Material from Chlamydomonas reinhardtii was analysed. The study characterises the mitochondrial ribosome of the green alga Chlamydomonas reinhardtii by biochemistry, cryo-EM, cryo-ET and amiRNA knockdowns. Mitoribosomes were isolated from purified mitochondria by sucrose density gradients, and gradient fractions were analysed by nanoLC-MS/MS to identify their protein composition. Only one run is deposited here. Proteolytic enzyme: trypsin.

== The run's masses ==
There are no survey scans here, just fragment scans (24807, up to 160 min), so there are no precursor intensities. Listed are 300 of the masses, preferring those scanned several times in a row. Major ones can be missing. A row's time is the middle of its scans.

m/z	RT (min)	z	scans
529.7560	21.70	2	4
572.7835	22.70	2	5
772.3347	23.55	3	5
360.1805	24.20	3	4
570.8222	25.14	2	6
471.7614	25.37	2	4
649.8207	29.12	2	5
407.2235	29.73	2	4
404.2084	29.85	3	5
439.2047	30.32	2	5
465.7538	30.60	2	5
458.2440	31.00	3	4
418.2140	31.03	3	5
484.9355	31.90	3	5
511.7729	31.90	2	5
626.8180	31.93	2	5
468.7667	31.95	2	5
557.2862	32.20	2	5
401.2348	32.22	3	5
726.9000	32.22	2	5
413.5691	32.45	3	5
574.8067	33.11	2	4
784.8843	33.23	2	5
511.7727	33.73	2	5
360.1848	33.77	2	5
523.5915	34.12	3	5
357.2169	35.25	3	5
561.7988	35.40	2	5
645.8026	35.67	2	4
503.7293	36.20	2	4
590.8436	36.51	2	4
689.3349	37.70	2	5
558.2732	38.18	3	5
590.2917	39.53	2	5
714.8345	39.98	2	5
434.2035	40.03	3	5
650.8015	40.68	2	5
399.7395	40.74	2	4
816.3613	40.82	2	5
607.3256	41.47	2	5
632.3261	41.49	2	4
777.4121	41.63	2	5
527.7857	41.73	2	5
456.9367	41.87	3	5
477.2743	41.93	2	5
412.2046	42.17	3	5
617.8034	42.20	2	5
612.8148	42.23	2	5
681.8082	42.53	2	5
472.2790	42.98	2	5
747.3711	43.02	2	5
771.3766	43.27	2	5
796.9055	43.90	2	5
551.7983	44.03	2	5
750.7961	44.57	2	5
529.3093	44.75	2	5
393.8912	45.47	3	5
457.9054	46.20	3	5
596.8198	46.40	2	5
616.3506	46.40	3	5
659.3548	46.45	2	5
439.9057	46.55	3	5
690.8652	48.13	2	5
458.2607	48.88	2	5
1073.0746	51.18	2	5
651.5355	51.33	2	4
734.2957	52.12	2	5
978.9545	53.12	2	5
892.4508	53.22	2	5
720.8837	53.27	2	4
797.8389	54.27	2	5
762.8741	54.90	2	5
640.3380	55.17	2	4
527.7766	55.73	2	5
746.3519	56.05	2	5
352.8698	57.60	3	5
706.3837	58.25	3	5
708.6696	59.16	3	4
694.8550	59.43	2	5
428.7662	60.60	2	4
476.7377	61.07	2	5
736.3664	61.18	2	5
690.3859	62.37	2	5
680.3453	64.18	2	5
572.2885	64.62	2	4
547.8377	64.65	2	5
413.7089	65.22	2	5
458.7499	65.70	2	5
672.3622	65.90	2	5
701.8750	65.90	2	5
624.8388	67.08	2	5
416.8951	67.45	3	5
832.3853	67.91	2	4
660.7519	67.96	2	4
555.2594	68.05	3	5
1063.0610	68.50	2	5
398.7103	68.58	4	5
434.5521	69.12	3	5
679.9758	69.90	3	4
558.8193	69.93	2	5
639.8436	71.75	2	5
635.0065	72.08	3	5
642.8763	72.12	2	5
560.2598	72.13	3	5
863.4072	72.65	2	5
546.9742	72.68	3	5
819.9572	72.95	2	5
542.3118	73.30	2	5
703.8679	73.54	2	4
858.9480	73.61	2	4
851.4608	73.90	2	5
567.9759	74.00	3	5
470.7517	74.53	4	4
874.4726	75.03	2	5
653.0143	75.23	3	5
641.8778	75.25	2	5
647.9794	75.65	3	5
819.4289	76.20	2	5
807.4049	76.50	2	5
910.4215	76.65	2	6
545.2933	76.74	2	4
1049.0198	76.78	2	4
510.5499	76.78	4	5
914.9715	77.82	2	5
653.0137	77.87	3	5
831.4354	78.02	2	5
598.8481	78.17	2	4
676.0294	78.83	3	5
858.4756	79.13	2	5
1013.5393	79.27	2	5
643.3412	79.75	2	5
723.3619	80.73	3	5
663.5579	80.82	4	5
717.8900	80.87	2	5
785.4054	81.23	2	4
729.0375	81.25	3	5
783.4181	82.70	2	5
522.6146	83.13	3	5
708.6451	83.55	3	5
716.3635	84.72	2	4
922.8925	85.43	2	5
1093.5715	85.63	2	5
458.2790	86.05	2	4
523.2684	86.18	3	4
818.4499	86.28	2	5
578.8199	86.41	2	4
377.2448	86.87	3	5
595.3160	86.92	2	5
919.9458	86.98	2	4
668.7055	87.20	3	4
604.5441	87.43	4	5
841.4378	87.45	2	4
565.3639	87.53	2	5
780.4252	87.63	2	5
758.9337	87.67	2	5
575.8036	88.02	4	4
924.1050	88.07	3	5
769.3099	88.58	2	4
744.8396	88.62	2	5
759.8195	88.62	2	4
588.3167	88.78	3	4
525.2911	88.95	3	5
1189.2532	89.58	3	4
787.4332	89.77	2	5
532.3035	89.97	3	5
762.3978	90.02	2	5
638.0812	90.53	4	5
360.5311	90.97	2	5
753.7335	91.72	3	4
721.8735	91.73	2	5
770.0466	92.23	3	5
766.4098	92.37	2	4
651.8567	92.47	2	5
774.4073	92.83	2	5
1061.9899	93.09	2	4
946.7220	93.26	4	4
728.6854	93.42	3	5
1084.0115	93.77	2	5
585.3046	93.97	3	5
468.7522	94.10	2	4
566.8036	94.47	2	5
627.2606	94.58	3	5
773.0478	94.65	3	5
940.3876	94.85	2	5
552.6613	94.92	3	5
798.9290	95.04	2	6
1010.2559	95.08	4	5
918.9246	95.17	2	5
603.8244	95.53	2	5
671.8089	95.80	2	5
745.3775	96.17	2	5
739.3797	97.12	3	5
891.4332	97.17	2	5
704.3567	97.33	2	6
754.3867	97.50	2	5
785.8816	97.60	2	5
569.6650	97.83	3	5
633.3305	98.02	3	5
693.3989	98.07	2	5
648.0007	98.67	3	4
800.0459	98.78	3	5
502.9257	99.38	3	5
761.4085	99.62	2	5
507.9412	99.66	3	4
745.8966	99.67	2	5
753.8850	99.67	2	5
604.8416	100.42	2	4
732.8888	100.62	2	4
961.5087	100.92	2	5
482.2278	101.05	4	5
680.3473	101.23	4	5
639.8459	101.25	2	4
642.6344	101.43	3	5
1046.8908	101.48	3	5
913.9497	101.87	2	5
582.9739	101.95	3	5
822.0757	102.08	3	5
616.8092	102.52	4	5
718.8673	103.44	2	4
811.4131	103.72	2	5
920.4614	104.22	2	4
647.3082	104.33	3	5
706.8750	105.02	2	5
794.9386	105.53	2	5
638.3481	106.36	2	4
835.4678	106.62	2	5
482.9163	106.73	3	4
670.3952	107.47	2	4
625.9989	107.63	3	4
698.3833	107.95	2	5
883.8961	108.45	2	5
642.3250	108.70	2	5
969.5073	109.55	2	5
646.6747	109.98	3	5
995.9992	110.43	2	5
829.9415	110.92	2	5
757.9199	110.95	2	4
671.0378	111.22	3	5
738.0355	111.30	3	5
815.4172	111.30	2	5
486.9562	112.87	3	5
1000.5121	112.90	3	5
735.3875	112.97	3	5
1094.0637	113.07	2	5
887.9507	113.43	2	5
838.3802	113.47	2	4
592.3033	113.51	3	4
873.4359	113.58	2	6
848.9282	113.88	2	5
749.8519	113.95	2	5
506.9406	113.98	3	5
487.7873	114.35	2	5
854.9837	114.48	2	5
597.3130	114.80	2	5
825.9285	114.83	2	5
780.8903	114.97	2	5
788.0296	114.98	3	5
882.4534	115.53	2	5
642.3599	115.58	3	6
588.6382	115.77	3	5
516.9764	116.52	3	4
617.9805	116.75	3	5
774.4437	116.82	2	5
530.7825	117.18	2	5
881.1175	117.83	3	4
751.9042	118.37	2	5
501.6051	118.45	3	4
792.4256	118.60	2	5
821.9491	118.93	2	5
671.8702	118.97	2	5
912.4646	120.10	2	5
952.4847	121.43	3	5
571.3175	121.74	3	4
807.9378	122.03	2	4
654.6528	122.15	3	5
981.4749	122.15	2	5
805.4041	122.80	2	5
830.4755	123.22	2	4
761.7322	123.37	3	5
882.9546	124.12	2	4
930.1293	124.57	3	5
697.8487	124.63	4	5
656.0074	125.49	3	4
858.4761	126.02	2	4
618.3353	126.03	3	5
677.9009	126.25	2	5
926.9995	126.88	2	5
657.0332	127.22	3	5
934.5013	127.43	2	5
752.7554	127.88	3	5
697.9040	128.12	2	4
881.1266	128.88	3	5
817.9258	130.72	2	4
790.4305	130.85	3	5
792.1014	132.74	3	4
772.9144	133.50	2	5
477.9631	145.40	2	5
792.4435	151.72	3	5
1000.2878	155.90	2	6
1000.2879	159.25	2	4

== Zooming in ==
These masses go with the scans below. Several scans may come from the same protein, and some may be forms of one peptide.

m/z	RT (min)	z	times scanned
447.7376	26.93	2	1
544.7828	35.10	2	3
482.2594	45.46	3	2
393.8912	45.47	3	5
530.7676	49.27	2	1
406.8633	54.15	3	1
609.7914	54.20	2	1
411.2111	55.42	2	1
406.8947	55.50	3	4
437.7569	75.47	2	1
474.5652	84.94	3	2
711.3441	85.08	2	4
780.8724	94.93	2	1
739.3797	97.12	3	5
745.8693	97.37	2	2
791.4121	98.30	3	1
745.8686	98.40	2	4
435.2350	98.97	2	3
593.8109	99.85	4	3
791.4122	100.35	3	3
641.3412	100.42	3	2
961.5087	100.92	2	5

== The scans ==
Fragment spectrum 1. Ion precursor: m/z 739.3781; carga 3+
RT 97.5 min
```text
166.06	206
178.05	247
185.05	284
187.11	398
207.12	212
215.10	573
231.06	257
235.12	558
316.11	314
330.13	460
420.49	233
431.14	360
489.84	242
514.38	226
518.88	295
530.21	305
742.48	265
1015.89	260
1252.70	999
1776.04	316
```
Peak identities:
* 187.11 = a2
* 215.10 = b2
* 316.11 = int. DEA
* 330.13 = b3
* 431.14 = int. DDEA
* 530.21 = b5
* 1252.70 = y12
Sequence: VDDEALSPHPPTTDVGPLTVR [60%]
Source protein: Large ribosomal subunit protein uL4m (CHLRE_12g520400v5, A0A2K3D422), if the peptide is right

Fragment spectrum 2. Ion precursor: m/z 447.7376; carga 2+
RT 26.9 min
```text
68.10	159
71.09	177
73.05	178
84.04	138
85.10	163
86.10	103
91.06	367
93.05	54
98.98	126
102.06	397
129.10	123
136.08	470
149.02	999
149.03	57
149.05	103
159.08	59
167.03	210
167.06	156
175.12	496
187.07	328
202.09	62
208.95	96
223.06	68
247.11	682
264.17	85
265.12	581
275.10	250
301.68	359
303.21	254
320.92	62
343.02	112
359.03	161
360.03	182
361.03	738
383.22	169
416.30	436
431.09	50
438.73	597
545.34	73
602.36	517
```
Peak identities:
* 84.04 = E-H2O immonium
* 86.10 = L/I immonium
* 102.06 = a1
* 136.08 = Y immonium
* 159.08 = int. GE-CO
* 175.12 = y1
* 187.07 = int. GE
* 264.17 = y4-H2O++
* 265.12 = a2
* 275.10 = b2-H2O
* 301.68 = y5++
* 303.21 = y2
* 383.22 = y6++
* 416.30 = y3
* 438.73 = precursor-H2O++
* 545.34 = y4
* 602.36 = y5
Sequence: EYGELKR [98%]
Source protein: Large ribosomal subunit protein uL4m (CHLRE_12g520400v5, A0A2K3D422)

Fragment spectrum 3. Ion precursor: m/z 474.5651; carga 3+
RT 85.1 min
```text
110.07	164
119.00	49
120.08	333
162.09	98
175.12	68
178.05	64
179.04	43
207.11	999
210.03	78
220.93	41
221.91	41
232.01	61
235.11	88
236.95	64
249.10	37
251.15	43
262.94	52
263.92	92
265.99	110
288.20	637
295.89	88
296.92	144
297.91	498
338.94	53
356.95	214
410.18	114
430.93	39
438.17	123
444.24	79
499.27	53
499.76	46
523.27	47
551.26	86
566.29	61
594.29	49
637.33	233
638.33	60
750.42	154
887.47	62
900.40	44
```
Peak identities:
* 110.07 = H immonium
* 120.08 = F immonium
* 175.12 = y1
* 207.11 = a2
* 235.11 = b2
* 251.15 = int. HL
* 288.20 = y2
* 438.17 = int. GDQH
* 444.24 = y7++
* 499.27 = y8-H2O++
* 499.76 = y8-NH3++
* 566.29 = y4
* 594.29 = y10++
* 637.33 = y5
* 750.42 = y6
* 887.47 = y7
Sequence: SFGDQHLAYDLR [99%]
Source protein: Uncharacterized protein (CHLRE_12g558000v5, A8JGX6)

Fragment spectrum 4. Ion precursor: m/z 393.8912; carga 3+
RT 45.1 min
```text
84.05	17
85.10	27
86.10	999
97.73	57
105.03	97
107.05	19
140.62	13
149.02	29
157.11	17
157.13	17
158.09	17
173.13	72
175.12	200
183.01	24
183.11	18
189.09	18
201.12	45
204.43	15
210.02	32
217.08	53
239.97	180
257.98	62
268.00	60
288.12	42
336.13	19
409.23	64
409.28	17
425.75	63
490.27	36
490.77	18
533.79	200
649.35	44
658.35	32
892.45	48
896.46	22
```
Peak identities:
* 84.05 = E-H2O immonium
* 86.10 = L/I immonium
* 157.11 = y1-H2O
* 158.09 = y1-NH3
* 173.13 = a2
* 175.12 = y1
* 183.11 = b2-H2O
* 189.09 = int. SE-CO
* 201.12 = b2
* 217.08 = int. SE
* 288.12 = int. SEA
* 409.23 = y3
* 425.75 = y7++
* 490.27 = y8++
* 533.79 = y9++
* 649.35 = y5-NH3
Sequence: ISEALTRPHR [99%]
Source protein: Large ribosomal subunit protein uL4m (CHLRE_12g520400v5, A0A2K3D422)

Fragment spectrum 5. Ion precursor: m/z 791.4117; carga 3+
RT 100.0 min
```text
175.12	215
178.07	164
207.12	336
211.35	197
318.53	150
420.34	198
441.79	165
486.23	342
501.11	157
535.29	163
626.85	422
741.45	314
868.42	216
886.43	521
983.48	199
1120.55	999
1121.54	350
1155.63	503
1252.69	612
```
Peak identities:
* 175.12 = y1
* 486.23 = b4
* 626.85 = y12++
* 868.42 = b8-H2O
* 886.43 = b8
* 983.48 = b9
* 1120.55 = b10
* 1155.63 = y11
* 1252.69 = y12
Sequence: RVDDEALSPHPPTTDVGPLTVR [90%]
Source protein: Large ribosomal subunit protein uL4m (CHLRE_12g520400v5, A0A2K3D422)

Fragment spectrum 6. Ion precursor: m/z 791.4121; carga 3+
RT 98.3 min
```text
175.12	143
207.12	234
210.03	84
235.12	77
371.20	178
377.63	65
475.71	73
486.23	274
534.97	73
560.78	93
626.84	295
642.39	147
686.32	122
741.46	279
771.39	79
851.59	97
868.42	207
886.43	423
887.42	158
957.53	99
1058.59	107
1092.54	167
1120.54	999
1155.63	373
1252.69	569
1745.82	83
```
The same precursor as scan 5, but 2 min earlier. The peaks in common include that scan's b4, b8, b10, y1, y11, y12 and y12++.
Peak identities:
* 175.12 = y1
* 207.12 = int. PH-CO
* 235.12 = int. PH
* 371.20 = b3
* 486.23 = b4
* 560.78 = b10++
* 626.84 = y12++
* 642.39 = y6
* 686.32 = b6
* 741.46 = y7
* 868.42 = b8-H2O
* 886.43 = b8
* 957.53 = y9
* 1058.59 = y10
* 1092.54 = a10
* 1120.54 = b10
* 1155.63 = y11
* 1252.69 = y12
Sequence: RVDDEALSPHPPTTDVGPLTVR [99%]
Source protein: Large ribosomal subunit protein uL4m (CHLRE_12g520400v5, A0A2K3D422)

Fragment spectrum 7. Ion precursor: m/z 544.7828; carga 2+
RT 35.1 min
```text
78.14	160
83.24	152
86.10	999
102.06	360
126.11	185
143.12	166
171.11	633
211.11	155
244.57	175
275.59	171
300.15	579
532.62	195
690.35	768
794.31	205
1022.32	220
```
Peak identities:
* 86.10 = L/I immonium
* 102.06 = E immonium
* 143.12 = a2
* 171.11 = b2
* 300.15 = b3
* 690.35 = y8
Sequence: LGEVGPSGTSGK [80%]
Source protein: Pherophorin domain-containing protein (CHLRE_11g468359v5, A0A2K3D849), if the peptide is right

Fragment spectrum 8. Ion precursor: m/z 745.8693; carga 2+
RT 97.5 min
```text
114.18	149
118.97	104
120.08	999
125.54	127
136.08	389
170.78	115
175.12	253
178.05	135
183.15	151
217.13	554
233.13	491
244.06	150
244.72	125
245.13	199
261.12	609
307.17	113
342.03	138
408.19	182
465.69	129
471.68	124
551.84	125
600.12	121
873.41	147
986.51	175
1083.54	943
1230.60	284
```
Peak identities:
* 120.08 = F immonium
* 136.08 = Y immonium
* 175.12 = y1
* 217.13 = int. PF-CO
* 233.13 = a2
* 245.13 = int. PF
* 261.12 = b2
* 408.19 = b3
* 873.41 = y6
* 986.51 = y7
* 1083.54 = y8
* 1230.60 = y9
Sequence: YPFPIEYYKDR [99%]
Source protein: Large ribosomal subunit protein uL4m (CHLRE_12g520400v5, A0A2K3D422)

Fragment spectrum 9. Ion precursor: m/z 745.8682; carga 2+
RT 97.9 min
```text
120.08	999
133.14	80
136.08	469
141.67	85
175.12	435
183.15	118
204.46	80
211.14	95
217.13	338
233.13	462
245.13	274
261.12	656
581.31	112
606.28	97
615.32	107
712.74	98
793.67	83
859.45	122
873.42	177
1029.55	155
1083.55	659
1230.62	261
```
Same precursor as scan 8 and at about the same time. The peaks in common include scan 8's b2, y1, y6, y8 and y9.
Peak identities:
* 120.08 = F immonium
* 136.08 = Y immonium
* 175.12 = y1
* 183.15 = int. PI-CO
* 211.14 = int. PI
* 217.13 = int. PF-CO
* 233.13 = a2
* 245.13 = int. PF
* 261.12 = b2
* 873.42 = y6
* 1083.55 = y8
* 1230.62 = y9
Sequence: YPFPIEYYKDR [99%]
Source protein: Large ribosomal subunit protein uL4m (CHLRE_12g520400v5, A0A2K3D422)

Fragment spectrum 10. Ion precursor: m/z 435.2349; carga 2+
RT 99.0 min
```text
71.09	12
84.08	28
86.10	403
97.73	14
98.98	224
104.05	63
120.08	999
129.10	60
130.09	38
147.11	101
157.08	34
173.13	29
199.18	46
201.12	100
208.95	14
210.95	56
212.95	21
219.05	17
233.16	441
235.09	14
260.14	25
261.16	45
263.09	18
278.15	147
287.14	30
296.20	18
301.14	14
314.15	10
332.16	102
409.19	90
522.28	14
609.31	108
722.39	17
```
Peak identities:
* 84.08 = K-NH3 immonium
* 86.10 = L/I immonium
* 104.05 = M immonium
* 120.08 = F immonium
* 129.10 = y1-H2O
* 130.09 = y1-NH3
* 147.11 = y1
* 173.13 = int. LS-CO
* 201.12 = int. LS
* 233.16 = a2
* 235.09 = int. MM-CO
* 260.14 = y2-H2O
* 261.16 = b2
* 263.09 = int. MM
* 278.15 = y2
* 314.15 = int. SLM-H2O
* 332.16 = int. SLM
* 409.19 = y3
* 522.28 = y4
* 609.31 = y5
* 722.39 = y6
Sequence: FLSLMMK [99%]
Source protein: Uncharacterized protein (CHLRE_05g234637v5, A8JE07)

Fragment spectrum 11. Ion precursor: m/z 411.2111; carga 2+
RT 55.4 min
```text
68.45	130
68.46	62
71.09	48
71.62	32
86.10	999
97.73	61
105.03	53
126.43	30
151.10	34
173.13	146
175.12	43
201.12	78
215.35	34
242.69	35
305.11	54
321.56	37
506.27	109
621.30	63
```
Peak identities:
* 86.10 = L/I immonium
* 173.13 = a2
* 175.12 = y1
* 201.12 = b2
* 506.27 = y4
* 621.30 = y5
Sequence: LSDSPFR [50%]
Source protein: Pherophorin domain-containing protein (CHLRE_11g468359v5, A0A2K3D849), if the peptide is right

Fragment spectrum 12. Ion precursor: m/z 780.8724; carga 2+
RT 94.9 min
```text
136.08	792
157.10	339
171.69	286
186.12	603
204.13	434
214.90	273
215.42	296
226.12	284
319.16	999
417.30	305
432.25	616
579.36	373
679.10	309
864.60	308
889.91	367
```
Peak identities:
* 136.08 = Y immonium
* 157.10 = b2
* 186.12 = y2-H2O
* 204.13 = y2
* 226.12 = b3-H2O
* 319.16 = y3
* 432.25 = y4
Sequence: VGSYSVC(cam)NYVLN(deam)GK [40%]
Source protein: Pherophorin domain-containing protein (CHLRE_11g468359v5, A0A2K3D849), if the peptide is right

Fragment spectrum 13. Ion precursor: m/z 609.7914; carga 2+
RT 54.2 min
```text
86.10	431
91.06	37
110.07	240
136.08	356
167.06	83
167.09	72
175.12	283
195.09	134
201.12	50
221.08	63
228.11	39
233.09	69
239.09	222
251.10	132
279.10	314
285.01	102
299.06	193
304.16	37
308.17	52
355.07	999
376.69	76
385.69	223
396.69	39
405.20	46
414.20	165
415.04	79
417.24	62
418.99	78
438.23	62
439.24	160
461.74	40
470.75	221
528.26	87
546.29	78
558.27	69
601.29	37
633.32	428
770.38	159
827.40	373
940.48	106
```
Peak identities:
* 86.10 = L/I immonium
* 110.07 = H immonium
* 136.08 = Y immonium
* 167.09 = int. GH-CO
* 175.12 = y1
* 195.09 = int. GH
* 251.10 = a2
* 279.10 = b2
* 304.16 = y2
* 308.17 = int. IGH
* 376.69 = y6-H2O++
* 385.69 = y6++
* 405.20 = y7-H2O++
* 414.20 = y7++
* 417.24 = y3
* 461.74 = y8-H2O++
* 470.75 = y8++
* 528.26 = y9++
* 546.29 = y4
* 633.32 = y5
* 770.38 = y6
* 827.40 = y7
* 940.48 = y8
Sequence: YDIGHSEIER [99%]
Source protein: Uncharacterized protein (CHLRE_05g234637v5, A8JE07)

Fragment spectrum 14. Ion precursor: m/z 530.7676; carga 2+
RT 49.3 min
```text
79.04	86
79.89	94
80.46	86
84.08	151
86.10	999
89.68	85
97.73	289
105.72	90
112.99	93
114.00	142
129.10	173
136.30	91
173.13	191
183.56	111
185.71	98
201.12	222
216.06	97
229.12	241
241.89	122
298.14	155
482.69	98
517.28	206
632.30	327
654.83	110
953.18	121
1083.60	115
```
Peak identities:
* 86.10 = L/I immonium
* 201.12 = a2
* 229.12 = b2
* 298.14 = b3-H2O
* 517.28 = y5
* 632.30 = y6
Sequence: LDSIDSPTGR [90%]
Source protein: Pherophorin domain-containing protein (CHLRE_09g409901v5, A0A2K3DFJ2)

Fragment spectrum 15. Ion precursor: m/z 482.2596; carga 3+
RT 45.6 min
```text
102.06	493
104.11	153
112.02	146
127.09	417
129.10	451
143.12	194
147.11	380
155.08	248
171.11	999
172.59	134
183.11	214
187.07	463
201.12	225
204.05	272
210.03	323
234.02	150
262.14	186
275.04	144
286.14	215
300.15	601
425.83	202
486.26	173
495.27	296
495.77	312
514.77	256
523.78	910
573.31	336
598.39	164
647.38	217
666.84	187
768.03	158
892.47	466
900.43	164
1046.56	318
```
Peak identities:
* 102.06 = E immonium
* 127.09 = int. GP-CO
* 129.10 = y1-H2O
* 143.12 = a2
* 147.11 = y1
* 155.08 = int. GP
* 171.11 = b2
* 187.07 = int. GE
* 262.14 = y2
* 286.14 = int. GEV
* 300.15 = b3
* 486.26 = y10-H2O++
* 495.27 = y10++
* 495.77 = y10++ M+1
* 514.77 = y11-H2O++
* 523.78 = y11++
* 573.31 = y12++
* 647.38 = y6
* 892.47 = y9
* 1046.56 = y11
Sequence: LGEVGPSGTSGKLDK [99%]
Source protein: Pherophorin domain-containing protein (CHLRE_11g468359v5, A0A2K3D849)

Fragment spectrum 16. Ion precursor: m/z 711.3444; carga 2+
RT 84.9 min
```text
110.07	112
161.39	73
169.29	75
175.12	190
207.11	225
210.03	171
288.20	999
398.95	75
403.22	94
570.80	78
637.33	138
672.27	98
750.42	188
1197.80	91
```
Same neutral mass as scan 3, at another charge and at about the same time. Recurring here: scan 3's y1, y2, y5 and y6.
Peak identities:
* 110.07 = H immonium
* 175.12 = y1
* 207.11 = a2
* 288.20 = y2
* 403.22 = y3
* 637.33 = y5
* 672.27 = b6
* 750.42 = y6
Sequence: SFGDQHLAYDLR [90%]
Source protein: Uncharacterized protein (CHLRE_12g558000v5, A8JGX6)

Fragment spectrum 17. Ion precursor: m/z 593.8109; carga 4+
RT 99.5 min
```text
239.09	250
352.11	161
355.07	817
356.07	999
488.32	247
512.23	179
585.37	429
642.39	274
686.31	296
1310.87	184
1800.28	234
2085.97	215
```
Peak identities:
* 488.32 = y4
* 512.23 = int. PPTTD
* 585.37 = y5
* 642.39 = y6
* 686.31 = b6
Sequence: RVDDEALSPHPPTTDVGPLTVR [60%]
Source protein: Large ribosomal subunit protein uL4m (CHLRE_12g520400v5, A0A2K3D422), if the peptide is right

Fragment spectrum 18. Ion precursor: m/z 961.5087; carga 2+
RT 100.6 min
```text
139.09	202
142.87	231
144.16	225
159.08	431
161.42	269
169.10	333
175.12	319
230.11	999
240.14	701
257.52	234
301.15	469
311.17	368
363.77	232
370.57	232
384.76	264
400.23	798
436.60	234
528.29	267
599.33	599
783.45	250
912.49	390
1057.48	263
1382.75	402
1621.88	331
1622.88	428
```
Peak identities:
* 159.08 = b2
* 169.10 = int. AP
* 175.12 = y1
* 230.11 = b3
* 240.14 = int. AAP
* 301.15 = b4
* 311.17 = int. AAAP
* 400.23 = y3
* 528.29 = y4
* 599.33 = y5
* 783.45 = y7
* 912.49 = y8
* 1382.75 = y13
* 1621.88 = y16
* 1622.88 = y16 M+1
Sequence: SAAAPAAATQAVEAIAQPQR [99%]
Source protein: Uncharacterized protein (CHLRE_12g558000v5, A8JGX6)

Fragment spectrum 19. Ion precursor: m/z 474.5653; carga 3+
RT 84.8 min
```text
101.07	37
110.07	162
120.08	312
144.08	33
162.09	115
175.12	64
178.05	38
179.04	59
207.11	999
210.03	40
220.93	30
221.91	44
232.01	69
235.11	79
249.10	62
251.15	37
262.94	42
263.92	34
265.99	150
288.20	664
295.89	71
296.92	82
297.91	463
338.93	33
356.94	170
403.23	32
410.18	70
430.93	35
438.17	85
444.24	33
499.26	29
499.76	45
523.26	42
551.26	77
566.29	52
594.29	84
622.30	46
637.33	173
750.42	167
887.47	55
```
Same neutral mass as scan 16, in a different charge state and at about the same time. Recurring here: that scan's y1, y2, y3, y5 and y6.
Peak identities:
* 101.07 = Q immonium
* 110.07 = H immonium
* 120.08 = F immonium
* 175.12 = y1
* 207.11 = a2
* 235.11 = b2
* 251.15 = int. HL
* 288.20 = y2
* 403.23 = y3
* 438.17 = int. GDQH
* 444.24 = y7++
* 499.26 = y8-H2O++
* 499.76 = y8-NH3++
* 566.29 = y4
* 594.29 = y10++
* 637.33 = y5
* 750.42 = y6
* 887.47 = y7
Sequence: SFGDQHLAYDLR [99%]
Source protein: Uncharacterized protein (CHLRE_12g558000v5, A8JGX6)

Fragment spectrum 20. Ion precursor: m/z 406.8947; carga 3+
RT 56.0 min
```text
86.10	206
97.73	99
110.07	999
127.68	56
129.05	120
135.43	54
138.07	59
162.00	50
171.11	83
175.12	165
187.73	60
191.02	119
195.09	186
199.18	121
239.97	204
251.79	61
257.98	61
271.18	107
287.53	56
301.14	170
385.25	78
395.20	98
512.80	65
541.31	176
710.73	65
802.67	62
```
Peak identities:
* 86.10 = L/I immonium
* 110.07 = H immonium
* 171.11 = int. GL
* 175.12 = y1
* 195.09 = b2
* 271.18 = y4++
* 385.25 = y3
* 395.20 = b4
* 512.80 = y9++
* 541.31 = y10++
Sequence: HGLSPADRPIR [99%]
Source protein: Large ribosomal subunit protein uL4m (CHLRE_12g520400v5, A0A2K3D422)

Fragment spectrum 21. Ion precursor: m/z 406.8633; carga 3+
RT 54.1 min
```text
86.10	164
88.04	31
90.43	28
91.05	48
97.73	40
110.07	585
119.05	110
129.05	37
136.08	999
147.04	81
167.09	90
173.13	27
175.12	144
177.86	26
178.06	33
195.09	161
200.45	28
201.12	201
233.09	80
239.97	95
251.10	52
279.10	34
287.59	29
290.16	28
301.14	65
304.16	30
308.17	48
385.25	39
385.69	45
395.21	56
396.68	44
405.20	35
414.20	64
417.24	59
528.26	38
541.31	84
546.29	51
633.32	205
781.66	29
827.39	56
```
The same neutral mass as scan 13, at another charge and at about the same time. The peaks in common include scan 13's y2, y3, y4, y5, y6++, y7, y7++ and y9++.
Peak identities:
* 86.10 = L/I immonium
* 88.04 = D immonium
* 110.07 = H immonium
* 136.08 = Y immonium
* 167.09 = int. GH-CO
* 175.12 = y1
* 195.09 = int. GH
* 251.10 = a2
* 279.10 = b2
* 304.16 = y2
* 308.17 = int. IGH
* 385.69 = y6++
* 395.21 = int. IGHS
* 405.20 = y7-H2O++
* 414.20 = y7++
* 417.24 = y3
* 528.26 = y9++
* 546.29 = y4
* 633.32 = y5
* 827.39 = y7
Sequence: YDIGHSEIER [99%]
Source protein: Uncharacterized protein (CHLRE_05g234637v5, A8JE07)

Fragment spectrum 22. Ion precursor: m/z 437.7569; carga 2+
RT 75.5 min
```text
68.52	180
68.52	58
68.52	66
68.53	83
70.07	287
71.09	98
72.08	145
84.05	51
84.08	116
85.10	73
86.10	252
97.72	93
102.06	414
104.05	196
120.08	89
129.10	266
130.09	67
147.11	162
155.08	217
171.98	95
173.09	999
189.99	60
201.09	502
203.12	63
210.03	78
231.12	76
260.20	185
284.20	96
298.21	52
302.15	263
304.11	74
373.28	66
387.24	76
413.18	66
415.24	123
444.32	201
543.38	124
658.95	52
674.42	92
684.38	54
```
Peak identities:
* 72.08 = V immonium
* 84.05 = E-H2O immonium
* 84.08 = K-NH3 immonium
* 86.10 = L/I immonium
* 102.06 = E immonium
* 104.05 = M immonium
* 129.10 = y1-H2O
* 130.09 = y1-NH3
* 147.11 = y1
* 173.09 = a2
* 201.09 = b2
* 203.12 = int. MV-CO
* 231.12 = int. MV
* 260.20 = y2
* 284.20 = int. VAL
* 298.21 = int. ALI
* 302.15 = int. MVA
* 373.28 = y3
* 413.18 = b4-H2O
* 415.24 = int. MVAL
* 444.32 = y4
* 543.38 = y5
* 674.42 = y6
Sequence: AEMVALIK [99%]
Source protein: Uncharacterized protein (CHLRE_12g558000v5, A8JGX6)

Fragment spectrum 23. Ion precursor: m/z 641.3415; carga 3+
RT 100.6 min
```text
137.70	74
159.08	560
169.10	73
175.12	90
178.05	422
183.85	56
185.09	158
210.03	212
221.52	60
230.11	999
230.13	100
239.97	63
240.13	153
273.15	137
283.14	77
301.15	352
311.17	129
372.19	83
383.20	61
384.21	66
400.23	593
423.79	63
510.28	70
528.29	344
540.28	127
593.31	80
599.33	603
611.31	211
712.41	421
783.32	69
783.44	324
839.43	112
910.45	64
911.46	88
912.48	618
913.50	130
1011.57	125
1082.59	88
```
The same neutral mass as scan 18, in a different charge state and at about the same time. Shared peaks include that scan's b3, b4, y1, y3, y4, y5, y7 and y8.
Peak identities:
* 159.08 = b2
* 169.10 = int. AP
* 175.12 = y1
* 230.11 = b3
* 240.13 = int. AAP
* 273.15 = a4
* 283.14 = b4-H2O
* 301.15 = b4
* 311.17 = int. AAAP
* 372.19 = int. AATQ
* 383.20 = y3-NH3
* 400.23 = y3
* 510.28 = y4-H2O
* 528.29 = y4
* 540.28 = b7
* 593.31 = b8-H2O
* 599.33 = y5
* 611.31 = b8
* 712.41 = y6
* 783.44 = y7
* 911.46 = b11
* 912.48 = y8
* 1011.57 = y9
* 1082.59 = y10
Sequence: SAAAPAAATQAVEAIAQPQR [99%]
Source protein: Uncharacterized protein (CHLRE_12g558000v5, A8JGX6)

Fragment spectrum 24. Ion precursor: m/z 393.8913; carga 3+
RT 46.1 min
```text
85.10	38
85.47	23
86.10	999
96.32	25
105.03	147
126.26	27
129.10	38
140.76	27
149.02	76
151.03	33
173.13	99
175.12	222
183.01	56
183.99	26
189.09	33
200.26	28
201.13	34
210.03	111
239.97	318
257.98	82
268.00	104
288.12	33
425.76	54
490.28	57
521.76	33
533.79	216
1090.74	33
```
Same precursor as scan 4. Shared peaks include that scan's b2, y1, y7++, y8++ and y9++.
Peak identities:
* 86.10 = L/I immonium
* 173.13 = a2
* 175.12 = y1
* 201.13 = b2
* 288.12 = int. SEA
* 425.76 = y7++
* 490.28 = y8++
* 533.79 = y9++
Sequence: ISEALTRPHR [90%]
Source protein: Large ribosomal subunit protein uL4m (CHLRE_12g520400v5, A0A2K3D422)

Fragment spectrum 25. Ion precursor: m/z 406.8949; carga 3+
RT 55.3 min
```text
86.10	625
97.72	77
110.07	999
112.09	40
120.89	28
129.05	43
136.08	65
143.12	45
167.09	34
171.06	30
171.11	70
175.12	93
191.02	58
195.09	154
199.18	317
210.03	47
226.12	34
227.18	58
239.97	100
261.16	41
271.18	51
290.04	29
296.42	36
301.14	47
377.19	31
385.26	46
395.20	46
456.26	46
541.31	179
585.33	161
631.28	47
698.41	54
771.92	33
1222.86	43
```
The same precursor as scan 20. Recurring here: scan 20's b2, b4, y1, y3, y4++ and y10++.
Peak identities:
* 86.10 = L/I immonium
* 110.07 = H immonium
* 112.09 = R-NH3 immonium
* 143.12 = int. GL-CO
* 167.09 = a2
* 171.11 = int. GL
* 175.12 = y1
* 195.09 = b2
* 271.18 = y4++
* 377.19 = b4-H2O
* 385.26 = y3
* 395.20 = b4
* 456.26 = y8++
* 541.31 = y10++
Sequence: HGLSPADRPIR [99%]
Source protein: Large ribosomal subunit protein uL4m (CHLRE_12g520400v5, A0A2K3D422)

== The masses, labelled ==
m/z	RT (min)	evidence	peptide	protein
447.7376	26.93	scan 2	EYGELKR	Large ribosomal subunit protein uL4m (A0A2K3D422)
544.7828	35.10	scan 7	LGEVGPSGTSGK (uncertain)	Pherophorin domain-containing protein (A0A2K3D849), if the peptide is right
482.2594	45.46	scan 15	LGEVGPSGTSGKLDK	Pherophorin domain-containing protein (A0A2K3D849)
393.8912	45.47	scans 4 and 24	ISEALTRPHR	Large ribosomal subunit protein uL4m (A0A2K3D422)
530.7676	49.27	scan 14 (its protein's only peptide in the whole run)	LDSIDSPTGR	Pherophorin domain-containing protein (A0A2K3DFJ2) (rests on one peptide)
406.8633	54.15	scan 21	YDIGHSEIER	Uncharacterized protein (A8JE07)
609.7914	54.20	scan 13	YDIGHSEIER	Uncharacterized protein (A8JE07)
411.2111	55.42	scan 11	LSDSPFR (only a guess)	Pherophorin domain-containing protein (A0A2K3D849), if the peptide is right
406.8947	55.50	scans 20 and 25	HGLSPADRPIR	Large ribosomal subunit protein uL4m (A0A2K3D422)
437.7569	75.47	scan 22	AEMVALIK	Uncharacterized protein (A8JGX6)
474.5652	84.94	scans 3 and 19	SFGDQHLAYDLR	Uncharacterized protein (A8JGX6)
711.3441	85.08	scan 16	SFGDQHLAYDLR	Uncharacterized protein (A8JGX6)
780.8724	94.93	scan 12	VGSYSVC(cam)NYVLN(deam)GK (only a guess)	Pherophorin domain-containing protein (A0A2K3D849), if the peptide is right
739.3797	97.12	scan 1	VDDEALSPHPPTTDVGPLTVR (uncertain)	Large ribosomal subunit protein uL4m (A0A2K3D422), if the peptide is right
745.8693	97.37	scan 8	YPFPIEYYKDR	Large ribosomal subunit protein uL4m (A0A2K3D422)
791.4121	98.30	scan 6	RVDDEALSPHPPTTDVGPLTVR	Large ribosomal subunit protein uL4m (A0A2K3D422)
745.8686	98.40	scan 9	YPFPIEYYKDR	Large ribosomal subunit protein uL4m (A0A2K3D422)
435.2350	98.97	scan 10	FLSLMMK	Uncharacterized protein (A8JE07)
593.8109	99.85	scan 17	RVDDEALSPHPPTTDVGPLTVR (uncertain)	Large ribosomal subunit protein uL4m (A0A2K3D422), if the peptide is right
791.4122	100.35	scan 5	RVDDEALSPHPPTTDVGPLTVR	Large ribosomal subunit protein uL4m (A0A2K3D422)
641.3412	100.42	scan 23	SAAAPAAATQAVEAIAQPQR	Uncharacterized protein (A8JGX6)
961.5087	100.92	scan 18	SAAAPAAATQAVEAIAQPQR	Uncharacterized protein (A8JGX6)

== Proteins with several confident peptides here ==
- Scans 2, 4, 5, 6, 8, 9, 20, 24 and 25: 5 peptides of Large ribosomal subunit protein uL4m (CHLRE_12g520400v5, A0A2K3D422). These scans cover residues 87-119, 301-318 and 387-396 of its 427 residues. Scans 1 and 17 may belong here too.
- Scans 3, 16, 18, 19, 22 and 23: 3 peptides of Uncharacterized protein (CHLRE_12g558000v5, A8JGX6). These scans cover residues 17-24, 42-53 and 103-122 of its 122 residues.
- Scans 10, 13 and 21: 2 peptides of Uncharacterized protein (CHLRE_05g234637v5, A8JE07). These scans cover residues 37-43 and 79-88 of its 130 residues.